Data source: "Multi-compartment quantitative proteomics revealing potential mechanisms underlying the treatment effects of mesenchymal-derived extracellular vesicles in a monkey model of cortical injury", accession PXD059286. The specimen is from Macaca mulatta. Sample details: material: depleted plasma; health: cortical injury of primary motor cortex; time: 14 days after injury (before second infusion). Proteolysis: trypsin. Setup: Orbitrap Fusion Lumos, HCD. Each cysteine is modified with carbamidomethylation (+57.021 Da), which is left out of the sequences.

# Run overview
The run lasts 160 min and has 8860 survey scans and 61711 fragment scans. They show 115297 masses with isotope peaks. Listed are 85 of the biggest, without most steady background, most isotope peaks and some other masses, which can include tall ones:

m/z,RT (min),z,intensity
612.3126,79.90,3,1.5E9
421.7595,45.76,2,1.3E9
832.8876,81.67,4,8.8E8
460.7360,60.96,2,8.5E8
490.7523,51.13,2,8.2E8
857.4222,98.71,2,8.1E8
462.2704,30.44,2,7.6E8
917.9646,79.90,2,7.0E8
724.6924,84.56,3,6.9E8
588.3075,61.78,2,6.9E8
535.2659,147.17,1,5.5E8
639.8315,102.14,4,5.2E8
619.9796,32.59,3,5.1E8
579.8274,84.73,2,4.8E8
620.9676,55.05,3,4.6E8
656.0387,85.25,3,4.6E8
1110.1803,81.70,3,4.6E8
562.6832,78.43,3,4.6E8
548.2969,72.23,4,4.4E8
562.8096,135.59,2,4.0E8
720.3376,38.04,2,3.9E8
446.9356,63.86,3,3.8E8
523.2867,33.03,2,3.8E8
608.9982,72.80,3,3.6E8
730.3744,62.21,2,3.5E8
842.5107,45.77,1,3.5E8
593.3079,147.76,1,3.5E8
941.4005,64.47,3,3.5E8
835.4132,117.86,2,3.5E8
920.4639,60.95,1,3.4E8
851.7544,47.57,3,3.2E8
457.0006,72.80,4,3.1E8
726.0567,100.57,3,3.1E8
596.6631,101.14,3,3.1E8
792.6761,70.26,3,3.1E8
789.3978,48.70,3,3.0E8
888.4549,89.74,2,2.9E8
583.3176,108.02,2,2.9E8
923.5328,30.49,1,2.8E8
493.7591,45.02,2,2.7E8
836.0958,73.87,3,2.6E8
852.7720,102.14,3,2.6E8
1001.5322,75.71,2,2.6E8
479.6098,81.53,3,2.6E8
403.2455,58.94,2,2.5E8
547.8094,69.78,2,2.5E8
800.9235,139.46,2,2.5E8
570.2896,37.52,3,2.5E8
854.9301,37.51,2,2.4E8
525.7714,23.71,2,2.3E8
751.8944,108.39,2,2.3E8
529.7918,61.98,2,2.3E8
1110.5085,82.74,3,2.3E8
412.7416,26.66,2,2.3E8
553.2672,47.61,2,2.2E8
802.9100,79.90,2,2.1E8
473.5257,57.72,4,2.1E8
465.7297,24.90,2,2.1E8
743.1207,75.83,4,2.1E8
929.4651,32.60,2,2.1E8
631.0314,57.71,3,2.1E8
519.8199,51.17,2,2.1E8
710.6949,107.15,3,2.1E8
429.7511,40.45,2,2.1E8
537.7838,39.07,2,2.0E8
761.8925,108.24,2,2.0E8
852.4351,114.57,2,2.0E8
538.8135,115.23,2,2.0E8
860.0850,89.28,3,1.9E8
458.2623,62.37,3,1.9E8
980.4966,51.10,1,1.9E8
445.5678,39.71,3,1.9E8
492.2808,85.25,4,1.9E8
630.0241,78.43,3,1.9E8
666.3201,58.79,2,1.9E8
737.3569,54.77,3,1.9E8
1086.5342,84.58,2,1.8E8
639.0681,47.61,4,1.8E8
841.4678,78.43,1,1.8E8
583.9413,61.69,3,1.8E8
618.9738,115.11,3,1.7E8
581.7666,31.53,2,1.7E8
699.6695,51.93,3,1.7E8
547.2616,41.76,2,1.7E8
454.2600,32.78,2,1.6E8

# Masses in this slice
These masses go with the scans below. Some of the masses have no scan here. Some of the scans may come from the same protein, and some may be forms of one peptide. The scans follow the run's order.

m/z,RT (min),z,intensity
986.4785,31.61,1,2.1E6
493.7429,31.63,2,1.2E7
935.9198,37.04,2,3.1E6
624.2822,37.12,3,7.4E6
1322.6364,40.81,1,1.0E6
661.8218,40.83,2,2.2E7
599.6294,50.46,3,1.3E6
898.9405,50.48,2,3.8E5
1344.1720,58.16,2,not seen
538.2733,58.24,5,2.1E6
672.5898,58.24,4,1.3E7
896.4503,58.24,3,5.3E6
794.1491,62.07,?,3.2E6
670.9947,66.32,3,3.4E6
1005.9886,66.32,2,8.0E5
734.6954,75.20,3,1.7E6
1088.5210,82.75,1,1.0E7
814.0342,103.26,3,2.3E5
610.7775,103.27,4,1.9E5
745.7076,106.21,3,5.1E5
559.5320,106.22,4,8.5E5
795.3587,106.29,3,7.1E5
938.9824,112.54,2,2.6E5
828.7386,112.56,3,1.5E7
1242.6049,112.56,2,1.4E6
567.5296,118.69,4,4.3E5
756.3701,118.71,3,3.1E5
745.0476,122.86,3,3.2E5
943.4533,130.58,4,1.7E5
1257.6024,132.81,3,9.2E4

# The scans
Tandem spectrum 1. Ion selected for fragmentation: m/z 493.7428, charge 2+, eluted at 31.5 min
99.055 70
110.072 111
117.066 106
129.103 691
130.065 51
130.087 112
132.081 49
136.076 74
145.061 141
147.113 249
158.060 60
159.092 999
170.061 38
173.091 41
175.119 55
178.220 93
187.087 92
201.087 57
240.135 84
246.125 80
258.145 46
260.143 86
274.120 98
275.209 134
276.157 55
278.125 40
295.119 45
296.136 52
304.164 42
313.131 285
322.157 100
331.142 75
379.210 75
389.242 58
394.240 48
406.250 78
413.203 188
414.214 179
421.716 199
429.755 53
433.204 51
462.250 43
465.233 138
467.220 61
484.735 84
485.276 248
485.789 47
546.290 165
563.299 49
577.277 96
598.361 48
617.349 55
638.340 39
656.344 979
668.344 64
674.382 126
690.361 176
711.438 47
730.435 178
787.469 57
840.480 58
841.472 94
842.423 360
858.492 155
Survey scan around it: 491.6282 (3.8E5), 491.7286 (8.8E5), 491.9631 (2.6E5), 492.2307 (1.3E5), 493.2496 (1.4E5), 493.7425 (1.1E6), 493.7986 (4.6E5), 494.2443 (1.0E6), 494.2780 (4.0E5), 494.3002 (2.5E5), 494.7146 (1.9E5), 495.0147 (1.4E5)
Assignments:
  147.113 y1
  275.209 y2
  406.250 y3
  656.344 y5
  842.423 y6
  421.716 y6++
  465.233 y7++
  145.061 b2
  331.142 b3
  129.103 y1-H2O
  130.087 y1-NH3
  638.340 y5-H2O
  413.203 y6-NH3++
  313.131 b3-H2O
  117.066 a2
  484.735 parent-H2O++
  246.125 internal SW-CO
  260.143 internal MK
  274.120 internal SW
  136.076 Y immonium
  159.092 W immonium
Ranking:
- GSWYSMKK - fairly confident, 90%
Probable second peptide in the scan: EALKLEER (2+, m/z 494.28): y1 175.119, b2 201.087, y2 304.164, y3 433.204, y4 546.290, y5 674.382, y6 787.469

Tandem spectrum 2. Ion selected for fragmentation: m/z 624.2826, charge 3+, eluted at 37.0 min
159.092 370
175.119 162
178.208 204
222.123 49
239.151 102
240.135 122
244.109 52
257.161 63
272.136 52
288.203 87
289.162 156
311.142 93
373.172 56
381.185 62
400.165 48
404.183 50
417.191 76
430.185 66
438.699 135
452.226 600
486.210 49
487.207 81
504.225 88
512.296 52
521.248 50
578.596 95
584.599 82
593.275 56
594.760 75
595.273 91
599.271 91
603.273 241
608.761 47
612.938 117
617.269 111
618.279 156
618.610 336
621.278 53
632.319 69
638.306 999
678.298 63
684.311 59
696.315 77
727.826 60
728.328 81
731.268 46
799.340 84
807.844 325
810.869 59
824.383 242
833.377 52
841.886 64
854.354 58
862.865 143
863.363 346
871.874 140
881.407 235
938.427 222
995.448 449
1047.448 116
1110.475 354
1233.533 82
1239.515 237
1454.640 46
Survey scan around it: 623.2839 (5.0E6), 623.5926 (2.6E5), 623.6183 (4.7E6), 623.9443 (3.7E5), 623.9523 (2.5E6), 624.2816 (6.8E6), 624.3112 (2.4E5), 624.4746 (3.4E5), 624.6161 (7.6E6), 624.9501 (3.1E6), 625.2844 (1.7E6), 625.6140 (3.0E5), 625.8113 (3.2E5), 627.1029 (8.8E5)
Assignments:
  175.119 y1
  289.162 y2
  452.226 y3
  638.306 y4
  824.383 y5
  881.407 y6
  938.427 y7
  995.448 y8
  1110.475 y9
  1239.515 y10
  684.311 y11++
  1454.640 y12
  727.826 y12++
  807.844 y13++
  871.874 y14++
  257.161 b2
  417.191 b3
  504.225 b4
  632.319 b5
  381.185 b6++
  438.699 b7++
  1047.448 b10
  1233.533 b11
  617.269 b11++
  272.136 y2-NH3
  621.278 y4-NH3
  311.142 y4-NH3++
  404.183 y5-NH3++
  862.865 y14-H2O++
  863.363 y14-NH3++
  239.151 b2-H2O
  240.135 b2-NH3
  400.165 b3-NH3
  486.210 b4-H2O
  430.185 b7-NH3++
  487.207 b9-NH3++
  608.761 b11-NH3++
  618.279 parent-H2O+++
  618.610 parent-NH3+++
  244.109 internal GW
  373.172 internal KED
  159.092 W immonium
  728.328 y12++ iso1
Ranking:
- KQCSKEDGGGWWYNR - confident, 99%

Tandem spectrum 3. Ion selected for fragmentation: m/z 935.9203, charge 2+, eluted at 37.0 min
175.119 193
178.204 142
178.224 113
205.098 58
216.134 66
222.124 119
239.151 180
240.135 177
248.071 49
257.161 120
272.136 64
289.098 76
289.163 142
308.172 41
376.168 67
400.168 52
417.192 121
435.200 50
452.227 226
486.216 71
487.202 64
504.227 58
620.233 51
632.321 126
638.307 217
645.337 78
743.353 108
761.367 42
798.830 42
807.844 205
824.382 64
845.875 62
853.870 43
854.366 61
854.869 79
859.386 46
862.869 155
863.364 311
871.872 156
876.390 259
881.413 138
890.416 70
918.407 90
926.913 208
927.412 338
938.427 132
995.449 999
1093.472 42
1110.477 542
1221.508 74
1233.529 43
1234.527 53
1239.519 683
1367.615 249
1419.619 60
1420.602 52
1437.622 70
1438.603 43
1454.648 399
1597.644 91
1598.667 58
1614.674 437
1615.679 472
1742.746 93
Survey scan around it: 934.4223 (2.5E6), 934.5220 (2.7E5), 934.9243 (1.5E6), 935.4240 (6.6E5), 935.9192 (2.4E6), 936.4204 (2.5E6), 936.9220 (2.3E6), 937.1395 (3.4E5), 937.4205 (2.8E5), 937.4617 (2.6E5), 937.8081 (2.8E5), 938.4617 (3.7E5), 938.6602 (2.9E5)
The same neutral mass as scan 2, at another charge and at about the same time. Recurring here: that scan's y6, y7, y8, y9, y10, y12, y13++ and y14++.
Assignments:
  175.119 y1
  289.163 y2
  452.227 y3
  638.307 y4
  824.382 y5
  881.413 y6
  938.427 y7
  995.449 y8
  1110.477 y9
  1239.519 y10
  1367.615 y11
  1454.648 y12
  1614.674 y13
  807.844 y13++
  1742.746 y14
  871.872 y14++
  257.161 b2
  417.192 b3
  504.227 b4
  632.321 b5
  761.367 b6
  876.390 b7
  1233.529 b11
  1419.619 b12
  272.136 y2-NH3
  435.200 y3-NH3
  1221.508 y10-H2O
  1437.622 y12-NH3
  1597.644 y13-NH3
  862.869 y14-H2O++
  863.364 y14-NH3++
  239.151 b2-H2O
  240.135 b2-NH3
  400.168 b3-NH3
  486.216 b4-H2O
  487.202 b4-NH3
  743.353 b6-H2O
  926.913 parent-H2O++
  927.412 parent-NH3++
  216.134 internal SK
  248.071 internal CS
  289.098 internal QC
  376.168 internal CSK
  1234.527 b11 iso1
  1615.679 y13 iso1
Ranking:
- KQCSKEDGGGWWYNR - confident, 99%

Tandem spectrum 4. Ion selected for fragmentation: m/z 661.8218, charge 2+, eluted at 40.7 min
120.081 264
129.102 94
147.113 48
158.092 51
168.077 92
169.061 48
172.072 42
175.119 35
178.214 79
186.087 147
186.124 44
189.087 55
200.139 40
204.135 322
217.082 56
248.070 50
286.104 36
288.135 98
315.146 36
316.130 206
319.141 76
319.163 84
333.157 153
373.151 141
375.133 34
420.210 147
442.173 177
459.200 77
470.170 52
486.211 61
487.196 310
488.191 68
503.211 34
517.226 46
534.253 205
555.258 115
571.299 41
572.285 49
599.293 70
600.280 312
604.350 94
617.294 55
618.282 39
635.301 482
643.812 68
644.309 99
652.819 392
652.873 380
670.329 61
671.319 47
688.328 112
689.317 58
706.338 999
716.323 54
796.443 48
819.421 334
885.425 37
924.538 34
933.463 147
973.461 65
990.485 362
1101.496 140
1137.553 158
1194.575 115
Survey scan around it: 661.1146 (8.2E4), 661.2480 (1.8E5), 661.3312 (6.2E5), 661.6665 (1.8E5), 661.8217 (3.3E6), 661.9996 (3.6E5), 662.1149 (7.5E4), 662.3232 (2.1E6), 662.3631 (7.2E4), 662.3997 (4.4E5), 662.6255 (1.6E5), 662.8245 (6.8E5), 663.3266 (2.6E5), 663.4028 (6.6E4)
Assignments:
  147.113 y1
  204.135 y2
  319.163 y3
  420.210 y4
  534.253 y5
  635.301 y6
  706.338 y7
  819.421 y8
  933.463 y9
  990.485 y10
  1137.553 y11
  1194.575 y12
  186.087 b2
  333.157 b3
  129.102 y1-H2O
  186.124 y2-H2O
  517.226 y5-NH3
  689.317 y7-NH3
  973.461 y10-NH3
  168.077 b2-H2O
  169.061 b2-NH3
  315.146 b3-H2O
  316.130 b3-NH3
  373.151 b4-NH3
  486.211 b5-H2O
  487.196 b5-NH3
  599.293 b6-H2O
  600.280 b6-NH3
  670.329 b7-H2O
  671.319 b7-NH3
  885.425 b9-H2O
  1101.496 b11-H2O
  158.092 a2
  652.819 parent-H2O++
  172.072 internal GN
  189.087 internal TD-CO
  217.082 internal TD
  319.141 internal FGN
  120.081 F immonium
Ranking:
- QGFGNIATNTDGK - confident, 99%

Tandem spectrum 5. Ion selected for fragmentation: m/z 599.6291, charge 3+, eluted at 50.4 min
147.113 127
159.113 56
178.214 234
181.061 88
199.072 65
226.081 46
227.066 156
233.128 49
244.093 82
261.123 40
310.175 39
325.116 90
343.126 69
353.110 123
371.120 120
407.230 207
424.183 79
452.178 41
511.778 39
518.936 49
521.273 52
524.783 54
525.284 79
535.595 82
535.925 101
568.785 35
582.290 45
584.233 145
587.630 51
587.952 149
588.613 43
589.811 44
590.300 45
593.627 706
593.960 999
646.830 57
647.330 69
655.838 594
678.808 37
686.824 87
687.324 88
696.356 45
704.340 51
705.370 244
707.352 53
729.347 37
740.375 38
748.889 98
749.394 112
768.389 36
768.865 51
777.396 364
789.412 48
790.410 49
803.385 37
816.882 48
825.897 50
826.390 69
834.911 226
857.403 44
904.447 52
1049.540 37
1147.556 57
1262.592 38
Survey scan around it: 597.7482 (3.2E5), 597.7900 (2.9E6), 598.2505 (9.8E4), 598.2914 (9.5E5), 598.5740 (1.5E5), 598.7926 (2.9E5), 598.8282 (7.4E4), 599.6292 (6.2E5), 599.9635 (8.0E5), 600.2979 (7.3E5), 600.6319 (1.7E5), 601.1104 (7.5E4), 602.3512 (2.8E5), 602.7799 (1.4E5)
Assignments:
  147.113 y1
  310.175 y2
  407.230 y3
  521.273 y4
  707.352 y5
  524.783 y8++
  655.838 y10++
  705.370 y11++
  748.889 y12++
  777.396 y13++
  834.911 y14++
  244.093 b2
  589.811 y9-NH3++
  646.830 y10-H2O++
  647.330 y10-NH3++
  740.375 y12-NH3++
  768.389 y13-H2O++
  826.390 y14-NH3++
  226.081 b2-H2O
  227.066 b2-NH3
  371.120 b4-NH3
  584.233 b6-H2O
  686.824 b12-H2O++
  816.882 b14-H2O++
  593.627 parent-H2O+++
  593.960 parent-NH3+++
  233.128 internal PY-CO
  261.123 internal PY
  687.324 b12-H2O++ iso1
  749.394 y12++ iso1
Ranking:
- QDGSVDFGRKWNPYK - confident, 99%

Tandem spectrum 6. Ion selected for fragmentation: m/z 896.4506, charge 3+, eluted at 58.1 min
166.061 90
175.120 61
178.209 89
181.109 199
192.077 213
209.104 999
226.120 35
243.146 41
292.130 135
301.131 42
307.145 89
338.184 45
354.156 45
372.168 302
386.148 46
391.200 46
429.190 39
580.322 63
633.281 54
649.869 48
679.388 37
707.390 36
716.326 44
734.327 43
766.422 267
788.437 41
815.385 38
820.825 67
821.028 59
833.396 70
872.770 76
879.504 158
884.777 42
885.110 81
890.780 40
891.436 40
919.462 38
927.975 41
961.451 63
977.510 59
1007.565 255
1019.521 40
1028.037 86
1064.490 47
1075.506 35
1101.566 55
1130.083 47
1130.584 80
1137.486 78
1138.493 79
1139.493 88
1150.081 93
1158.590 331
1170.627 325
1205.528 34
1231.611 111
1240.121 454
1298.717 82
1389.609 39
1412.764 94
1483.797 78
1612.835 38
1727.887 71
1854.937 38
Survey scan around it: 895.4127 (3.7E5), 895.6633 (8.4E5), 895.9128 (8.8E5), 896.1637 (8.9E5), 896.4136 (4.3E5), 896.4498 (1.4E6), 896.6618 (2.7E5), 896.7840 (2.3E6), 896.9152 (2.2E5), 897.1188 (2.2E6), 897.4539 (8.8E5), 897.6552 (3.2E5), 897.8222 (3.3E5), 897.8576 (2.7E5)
Assignments:
  175.120 y1
  338.184 y2
  580.322 y4
  679.388 y5
  766.422 y6
  879.504 y7
  1007.565 y8
  1170.627 y9
  1298.717 y10
  649.869 y10++
  1412.764 y11
  1483.797 y12
  1612.835 y13
  1854.937 y15
  927.975 y15++
  977.510 y16++
  1028.037 y17++
  1101.566 y18++
  1130.083 y19++
  1158.590 y20++
  1240.121 y21++
  872.770 y22+++
  209.104 b2
  372.168 b3
  429.190 b4
  633.281 b6
  734.327 b7
  833.396 b8
  961.451 b9
  1075.506 b10
  1389.609 b13
  919.462 y15-NH3++
  1019.521 y17-NH3++
  1150.081 y20-NH3++
  1231.611 y21-NH3++
  354.156 b3-H2O
  716.326 b7-H2O
  815.385 b8-H2O
  181.109 a2
  890.780 parent-NH3+++
  243.146 internal NK
  292.130 internal YQ
  301.131 internal HY
  1130.584 y19++ iso1
Ranking:
- AHYGGFTVQNEANKYQISVNKYR - confident, 99%

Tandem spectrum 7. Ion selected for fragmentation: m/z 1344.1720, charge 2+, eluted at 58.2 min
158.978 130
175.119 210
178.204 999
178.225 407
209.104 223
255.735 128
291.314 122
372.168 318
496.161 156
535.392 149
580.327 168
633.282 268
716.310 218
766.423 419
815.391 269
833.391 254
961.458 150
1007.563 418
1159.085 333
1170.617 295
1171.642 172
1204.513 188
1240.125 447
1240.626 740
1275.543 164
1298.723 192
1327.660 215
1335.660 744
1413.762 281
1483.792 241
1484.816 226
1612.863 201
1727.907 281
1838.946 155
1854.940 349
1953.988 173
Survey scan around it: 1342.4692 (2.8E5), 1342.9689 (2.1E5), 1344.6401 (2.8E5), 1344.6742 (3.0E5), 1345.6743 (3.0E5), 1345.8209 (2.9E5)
The same neutral mass as scan 6, at another charge and at about the same time. The peaks in common include that scan's y6, y8, y9, y10, y12, y13, y15 and y21++.
Assignments:
  175.119 y1
  580.327 y4
  766.423 y6
  1007.563 y8
  1170.617 y9
  1298.723 y10
  1483.792 y12
  1612.863 y13
  1854.940 y15
  1953.988 y16
  1240.125 y21++
  209.104 b2
  372.168 b3
  633.282 b6
  833.391 b8
  961.458 b9
  716.310 b7-H2O
  815.391 b8-H2O
  1335.660 parent-NH3++
  1240.626 y21++ iso1
Ranking:
- AHYGGFTVQNEANKYQISVNKYR - confident, 99%

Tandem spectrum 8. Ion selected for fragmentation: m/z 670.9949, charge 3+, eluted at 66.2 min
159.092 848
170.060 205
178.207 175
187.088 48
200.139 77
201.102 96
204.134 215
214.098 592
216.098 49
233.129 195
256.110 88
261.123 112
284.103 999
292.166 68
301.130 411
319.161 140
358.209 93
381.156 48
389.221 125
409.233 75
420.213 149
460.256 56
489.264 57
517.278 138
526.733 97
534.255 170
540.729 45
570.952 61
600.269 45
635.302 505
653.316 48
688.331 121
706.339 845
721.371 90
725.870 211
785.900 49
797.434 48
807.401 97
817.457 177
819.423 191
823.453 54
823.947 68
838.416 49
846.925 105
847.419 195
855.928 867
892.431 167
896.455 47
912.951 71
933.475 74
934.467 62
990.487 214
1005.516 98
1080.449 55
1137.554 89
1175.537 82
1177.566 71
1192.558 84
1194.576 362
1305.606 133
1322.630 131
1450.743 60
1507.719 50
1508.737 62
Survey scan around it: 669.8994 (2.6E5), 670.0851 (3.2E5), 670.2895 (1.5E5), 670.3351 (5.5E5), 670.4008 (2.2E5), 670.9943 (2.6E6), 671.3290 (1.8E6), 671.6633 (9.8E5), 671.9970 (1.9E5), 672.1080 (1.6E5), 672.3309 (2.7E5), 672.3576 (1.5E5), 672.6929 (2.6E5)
Relative to scan 4, the neutral mass is about 688.33 Da heavier. Recurring here: scan 4's y5, y6, y7, y8, y9, y10, y11 and y12.
Assignments:
  204.134 y2
  319.161 y3
  420.213 y4
  534.255 y5
  635.302 y6
  706.339 y7
  819.423 y8
  933.475 y9
  990.487 y10
  1137.554 y11
  1194.576 y12
  1322.630 y13
  1450.743 y14
  725.870 y14++
  807.401 y15++
  855.928 y16++
  570.952 y16+++
  912.951 y17++
  301.130 b2
  1192.558 b10
  653.316 b11++
  688.331 y7-H2O
  1305.606 y13-NH3
  847.419 y16-NH3++
  284.103 b2-NH3
  381.156 b3-NH3
  1175.537 b10-NH3
  216.098 internal TN
  233.129 internal PY-CO
  261.123 internal PY
  292.166 internal YK
  389.221 internal PYK
  517.278 internal PYKQ
  721.371 internal PYKQGF
  159.092 W immonium
Ranking:
- WNPYKQGFGNIATNTDGK - confident, 99%

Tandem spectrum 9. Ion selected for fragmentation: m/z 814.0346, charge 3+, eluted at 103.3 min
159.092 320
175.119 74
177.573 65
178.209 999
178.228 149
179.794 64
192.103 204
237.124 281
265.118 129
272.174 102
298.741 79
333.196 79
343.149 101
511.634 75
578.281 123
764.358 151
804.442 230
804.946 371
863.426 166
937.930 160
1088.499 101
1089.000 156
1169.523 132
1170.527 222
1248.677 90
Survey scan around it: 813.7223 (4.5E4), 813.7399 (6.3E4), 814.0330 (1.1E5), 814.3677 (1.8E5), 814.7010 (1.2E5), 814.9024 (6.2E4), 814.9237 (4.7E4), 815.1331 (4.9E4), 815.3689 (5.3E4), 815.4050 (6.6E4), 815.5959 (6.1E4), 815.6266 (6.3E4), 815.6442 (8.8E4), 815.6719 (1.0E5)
Assignments:
  333.196 y2
  578.281 y4
  764.358 y5
  863.426 y6
  937.930 y16++
  1088.499 y18++
  265.118 b2
  237.124 a2
  159.092 W immonium
  1089.000 y18++ iso1
Ranking:
- YTWDMAKHGTDDGVVWMNWK - fairly confident, 90%

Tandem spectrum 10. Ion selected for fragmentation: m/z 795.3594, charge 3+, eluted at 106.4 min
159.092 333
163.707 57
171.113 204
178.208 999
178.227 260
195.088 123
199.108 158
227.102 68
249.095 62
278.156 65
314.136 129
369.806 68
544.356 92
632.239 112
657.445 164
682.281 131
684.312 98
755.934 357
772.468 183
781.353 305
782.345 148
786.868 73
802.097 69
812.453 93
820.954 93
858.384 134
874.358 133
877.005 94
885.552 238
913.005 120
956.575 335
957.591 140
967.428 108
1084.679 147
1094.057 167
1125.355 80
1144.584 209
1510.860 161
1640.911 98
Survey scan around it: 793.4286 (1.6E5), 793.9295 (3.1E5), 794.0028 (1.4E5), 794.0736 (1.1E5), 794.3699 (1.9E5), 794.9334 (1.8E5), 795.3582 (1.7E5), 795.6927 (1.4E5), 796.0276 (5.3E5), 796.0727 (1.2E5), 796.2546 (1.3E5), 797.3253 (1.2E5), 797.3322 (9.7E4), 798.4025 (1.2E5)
Assignments:
  278.156 y2
  858.384 y7
  195.088 b2
  682.281 b7
  781.353 b8
  967.428 b9
  159.092 W immonium
Ranking:
- HGTDDGVVWMNWKGSWYSMK - fairly confident, 90%

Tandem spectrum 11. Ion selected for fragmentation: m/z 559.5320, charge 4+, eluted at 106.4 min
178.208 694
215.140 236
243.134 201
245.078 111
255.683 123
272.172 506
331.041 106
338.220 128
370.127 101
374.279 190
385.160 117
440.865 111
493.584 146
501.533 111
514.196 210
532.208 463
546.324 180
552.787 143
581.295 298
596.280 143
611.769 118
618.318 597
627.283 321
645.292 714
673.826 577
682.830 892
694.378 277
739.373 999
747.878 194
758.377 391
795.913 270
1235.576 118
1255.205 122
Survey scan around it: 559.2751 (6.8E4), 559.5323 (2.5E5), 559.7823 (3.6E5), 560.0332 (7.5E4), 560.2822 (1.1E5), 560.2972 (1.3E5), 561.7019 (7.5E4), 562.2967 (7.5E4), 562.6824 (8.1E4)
Assignments:
  374.279 y3
  546.324 y5
  552.787 y9++
  682.830 y11++
  739.373 y12++
  795.913 y13++
  532.208 b5
  645.292 b6
  758.377 b7
  673.826 y11-H2O++
  514.196 b5-H2O
  581.295 b6-CH4SO
  627.283 b6-H2O
  694.378 b7-CH4SO
  215.140 internal EL-CO
  243.134 internal EL
  245.078 internal ED
Ranking:
- M(ox)GPTELLIEMEDWKGDKVK - fairly confident, 90%

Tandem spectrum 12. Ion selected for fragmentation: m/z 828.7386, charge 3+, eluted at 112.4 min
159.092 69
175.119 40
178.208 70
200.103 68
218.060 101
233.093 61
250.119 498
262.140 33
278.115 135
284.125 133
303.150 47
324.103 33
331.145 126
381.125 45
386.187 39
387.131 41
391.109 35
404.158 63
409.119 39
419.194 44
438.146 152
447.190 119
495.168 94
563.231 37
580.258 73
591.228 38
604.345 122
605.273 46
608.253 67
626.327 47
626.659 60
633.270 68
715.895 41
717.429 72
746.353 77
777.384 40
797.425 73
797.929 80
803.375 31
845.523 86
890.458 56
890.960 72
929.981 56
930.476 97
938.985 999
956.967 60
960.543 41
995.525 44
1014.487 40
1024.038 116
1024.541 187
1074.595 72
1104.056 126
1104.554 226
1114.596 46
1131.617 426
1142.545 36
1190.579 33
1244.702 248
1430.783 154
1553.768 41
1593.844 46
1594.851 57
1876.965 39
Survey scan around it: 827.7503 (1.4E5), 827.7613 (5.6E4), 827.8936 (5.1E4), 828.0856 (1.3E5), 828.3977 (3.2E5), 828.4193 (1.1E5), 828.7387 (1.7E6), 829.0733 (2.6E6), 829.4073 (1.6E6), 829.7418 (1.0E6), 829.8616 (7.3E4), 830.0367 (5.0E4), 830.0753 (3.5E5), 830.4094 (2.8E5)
Assignments:
  175.119 y1
  604.345 y5
  717.429 y6
  845.523 y7
  960.543 y8
  1074.595 y9
  1131.617 y10
  1244.702 y11
  1430.783 y12
  715.895 y12++
  1593.844 y13
  797.425 y13++
  890.458 y15++
  1876.965 y16
  938.985 y16++
  995.525 y17++
  1024.038 y18++
  1104.056 y19++
  278.115 b2
  438.146 b3
  495.168 b4
  608.253 b5
  1114.596 y10-NH3
  929.981 y16-H2O++
  930.476 y16-NH3++
  591.228 b5-NH3
  250.119 a2
  580.258 a5
  218.060 internal CG
  284.125 internal PGE
  324.103 internal YC
  331.145 internal CGL
  381.125 internal YCG
  447.190 internal PGEY
  633.270 internal PGEYW
  746.353 internal PGEYWL
  159.092 W immonium
  797.929 y13++ iso1
  890.960 y15++ iso1
  1024.541 y18++ iso1
  1104.554 y19++ iso1
  1594.851 y13 iso1
Ranking:
- NYCGLPGEYWLGNDKISQLTR - confident, 99%

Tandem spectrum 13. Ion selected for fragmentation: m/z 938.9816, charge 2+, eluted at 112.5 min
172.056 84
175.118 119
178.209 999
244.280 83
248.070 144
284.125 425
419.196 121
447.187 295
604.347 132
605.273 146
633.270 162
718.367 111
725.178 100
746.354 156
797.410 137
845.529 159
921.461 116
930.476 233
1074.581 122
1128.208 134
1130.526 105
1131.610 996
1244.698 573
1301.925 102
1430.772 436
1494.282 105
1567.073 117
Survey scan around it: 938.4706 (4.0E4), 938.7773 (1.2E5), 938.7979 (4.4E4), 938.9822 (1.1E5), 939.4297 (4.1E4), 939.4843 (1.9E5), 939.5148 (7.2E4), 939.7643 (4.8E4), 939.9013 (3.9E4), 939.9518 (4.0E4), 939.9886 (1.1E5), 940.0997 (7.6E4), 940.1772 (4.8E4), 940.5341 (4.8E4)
Against scan 12, the neutral mass is about 607.25 Da lighter. Shared peaks include scan 12's y1, y5, y7, y9, y10, y11, y12 and y13++.
Assignments:
  175.118 y1
  604.347 y5
  845.529 y7
  1074.581 y9
  1131.610 y10
  1244.698 y11
  1430.772 y12
  797.410 y13++
  284.125 b3
  447.187 b4
  633.270 b5
  746.354 b6
  419.196 a4
  605.273 a5
  930.476 parent-NH3++
Ranking:
- PGEYWLGNDKISQLTR - confident, 99%

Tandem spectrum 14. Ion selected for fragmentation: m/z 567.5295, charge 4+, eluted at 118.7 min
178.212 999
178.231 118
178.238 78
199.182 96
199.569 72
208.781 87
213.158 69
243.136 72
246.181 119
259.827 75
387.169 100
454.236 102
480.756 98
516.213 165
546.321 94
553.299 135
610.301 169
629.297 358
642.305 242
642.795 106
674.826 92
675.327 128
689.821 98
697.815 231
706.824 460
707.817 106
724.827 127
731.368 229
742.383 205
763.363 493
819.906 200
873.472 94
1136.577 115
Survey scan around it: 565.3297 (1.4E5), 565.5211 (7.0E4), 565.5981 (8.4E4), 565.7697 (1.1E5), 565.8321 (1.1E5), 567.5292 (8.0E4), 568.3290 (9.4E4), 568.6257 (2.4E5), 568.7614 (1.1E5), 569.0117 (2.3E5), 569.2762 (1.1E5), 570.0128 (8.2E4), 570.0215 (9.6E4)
Assignments:
  246.181 y2
  546.321 y5
  642.305 y10++
  706.824 y11++
  763.363 y12++
  819.906 y13++
  387.169 b4
  516.213 b5
  629.297 b6
  742.383 b7
  610.301 y10-CH4SO++
  674.826 y11-CH4SO++
  697.815 y11-H2O++
  731.368 y12-CH4SO++
  243.136 internal EL
  675.327 y11-CH4SO++ iso1
Ranking:
- MGPTELLIEM(ox)EDW(diox)KGDKVK - fairly confident, 85%

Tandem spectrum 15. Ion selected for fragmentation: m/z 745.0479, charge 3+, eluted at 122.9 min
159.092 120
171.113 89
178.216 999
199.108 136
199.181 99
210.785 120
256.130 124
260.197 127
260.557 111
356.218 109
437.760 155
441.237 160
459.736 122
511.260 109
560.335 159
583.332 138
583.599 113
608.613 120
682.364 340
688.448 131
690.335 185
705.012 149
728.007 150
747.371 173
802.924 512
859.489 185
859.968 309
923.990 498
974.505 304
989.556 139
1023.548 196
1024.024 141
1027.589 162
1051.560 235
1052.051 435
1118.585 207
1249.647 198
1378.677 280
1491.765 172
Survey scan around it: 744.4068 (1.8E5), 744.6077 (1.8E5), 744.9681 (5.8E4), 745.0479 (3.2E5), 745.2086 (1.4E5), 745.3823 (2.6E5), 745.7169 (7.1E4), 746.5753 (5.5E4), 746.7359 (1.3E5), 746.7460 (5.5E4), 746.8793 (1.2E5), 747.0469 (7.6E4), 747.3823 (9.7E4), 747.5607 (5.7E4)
Assignments: none made
Ranking: unidentified

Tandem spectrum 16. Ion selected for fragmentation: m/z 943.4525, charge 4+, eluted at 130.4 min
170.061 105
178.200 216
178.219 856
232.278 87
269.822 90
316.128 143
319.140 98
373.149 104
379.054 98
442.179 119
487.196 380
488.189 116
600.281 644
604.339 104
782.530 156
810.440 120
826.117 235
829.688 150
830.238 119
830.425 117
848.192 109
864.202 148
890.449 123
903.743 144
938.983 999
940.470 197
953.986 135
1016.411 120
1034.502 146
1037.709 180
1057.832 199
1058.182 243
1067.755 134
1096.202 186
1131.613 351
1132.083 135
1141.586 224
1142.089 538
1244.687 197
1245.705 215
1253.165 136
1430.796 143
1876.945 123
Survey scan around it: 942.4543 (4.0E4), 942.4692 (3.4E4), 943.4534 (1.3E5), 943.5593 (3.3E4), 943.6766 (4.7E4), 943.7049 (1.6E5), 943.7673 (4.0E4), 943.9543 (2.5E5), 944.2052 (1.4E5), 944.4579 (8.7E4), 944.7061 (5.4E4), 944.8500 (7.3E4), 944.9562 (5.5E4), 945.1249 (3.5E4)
Compared with scan 12, this peptide measures about 1286.59 Da heavier. Recurring here: scan 12's y5, y10, y11, y12, y15++, y16 and y16++.
Assignments:
  604.339 y5
  1131.613 y10
  1244.687 y11
  1430.796 y12
  890.449 y15++
  1876.945 y16
  938.983 y16++
  1057.832 y28+++
  316.128 b3
  373.149 b4
  487.196 b5
  600.281 b6
  319.140 internal FGN
Ranking:
- (pyro)-QGFGNIATNTDGKNYCGLPGEYWLGNDKISQLTR - fairly confident, 90%

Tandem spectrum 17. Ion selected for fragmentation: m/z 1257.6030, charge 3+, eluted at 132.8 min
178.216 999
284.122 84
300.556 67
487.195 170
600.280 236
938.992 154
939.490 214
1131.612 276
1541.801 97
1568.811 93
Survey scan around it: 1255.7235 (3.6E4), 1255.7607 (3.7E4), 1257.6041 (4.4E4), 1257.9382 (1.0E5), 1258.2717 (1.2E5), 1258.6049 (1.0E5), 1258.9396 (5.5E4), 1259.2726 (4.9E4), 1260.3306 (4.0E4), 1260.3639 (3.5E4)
Same neutral mass as scan 16, at another charge, but 2 min later. The peaks in common include that scan's b5, b6, y10 and y16++.
Assignments:
  1131.612 y10
  938.992 y16++
  487.195 b5
  600.280 b6
  284.122 internal PGE
  939.490 y16++ iso1
Ranking:
- (pyro)-QGFGNIATNTDGKNYCGLPGEYWLGNDKISQLTR - tentative, 60%

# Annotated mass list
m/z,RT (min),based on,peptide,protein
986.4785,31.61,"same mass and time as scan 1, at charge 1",GSWYSMKK,FGB
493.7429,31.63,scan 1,GSWYSMKK,FGB
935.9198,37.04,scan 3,KQCSKEDGGGWWYNR,FGB
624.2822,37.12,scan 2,KQCSKEDGGGWWYNR,FGB
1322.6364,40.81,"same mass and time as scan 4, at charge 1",QGFGNIATNTDGK,FGB
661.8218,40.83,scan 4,QGFGNIATNTDGK,FGB
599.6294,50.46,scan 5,QDGSVDFGRKWNPYK,FGB
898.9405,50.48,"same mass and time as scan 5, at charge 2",QDGSVDFGRKWNPYK,FGB
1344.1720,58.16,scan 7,AHYGGFTVQNEANKYQISVNKYR,FGB
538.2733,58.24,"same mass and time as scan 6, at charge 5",AHYGGFTVQNEANKYQISVNKYR,FGB
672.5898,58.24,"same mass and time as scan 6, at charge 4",AHYGGFTVQNEANKYQISVNKYR,FGB
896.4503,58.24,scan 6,AHYGGFTVQNEANKYQISVNKYR,FGB
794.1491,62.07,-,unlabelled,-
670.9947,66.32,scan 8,WNPYKQGFGNIATNTDGK,FGB
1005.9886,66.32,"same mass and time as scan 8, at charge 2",WNPYKQGFGNIATNTDGK,FGB
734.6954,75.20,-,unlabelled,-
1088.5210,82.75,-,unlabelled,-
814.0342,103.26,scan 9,YTWDMAKHGTDDGVVWMNWK,FGB
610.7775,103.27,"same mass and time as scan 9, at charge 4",YTWDMAKHGTDDGVVWMNWK,FGB
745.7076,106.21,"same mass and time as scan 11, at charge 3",M(ox)GPTELLIEMEDWKGDKVK,FGB
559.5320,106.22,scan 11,M(ox)GPTELLIEMEDWKGDKVK,FGB
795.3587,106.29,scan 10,HGTDDGVVWMNWKGSWYSMK,FGB
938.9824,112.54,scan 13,PGEYWLGNDKISQLTR,FGB
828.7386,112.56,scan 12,NYCGLPGEYWLGNDKISQLTR,FGB
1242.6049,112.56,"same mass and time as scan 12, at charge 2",NYCGLPGEYWLGNDKISQLTR,FGB
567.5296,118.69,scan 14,MGPTELLIEM(ox)EDW(diox)KGDKVK,FGB
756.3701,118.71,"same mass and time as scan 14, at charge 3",MGPTELLIEM(ox)EDW(diox)KGDKVK,FGB
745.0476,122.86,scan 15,unlabelled,-
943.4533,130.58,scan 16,(pyro)-QGFGNIATNTDGKNYCGLPGEYWLGNDKISQLTR,FGB
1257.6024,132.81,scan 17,(pyro)-QGFGNIATNTDGKNYCGLPGEYWLGNDKISQLTR (uncertain),"FGB, if the peptide is right"

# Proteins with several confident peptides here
- Scans 1, 2, 3, 4, 5, 6, 7, 8, 9, 10, 11, 12, 13, 14 and 16: 12 peptides of Fibrinogen beta chain (FGB, F6UZ87). These scans cover residues 286-376, 422-436 and 452-479 of its 491 residues. Scan 17 may belong here too.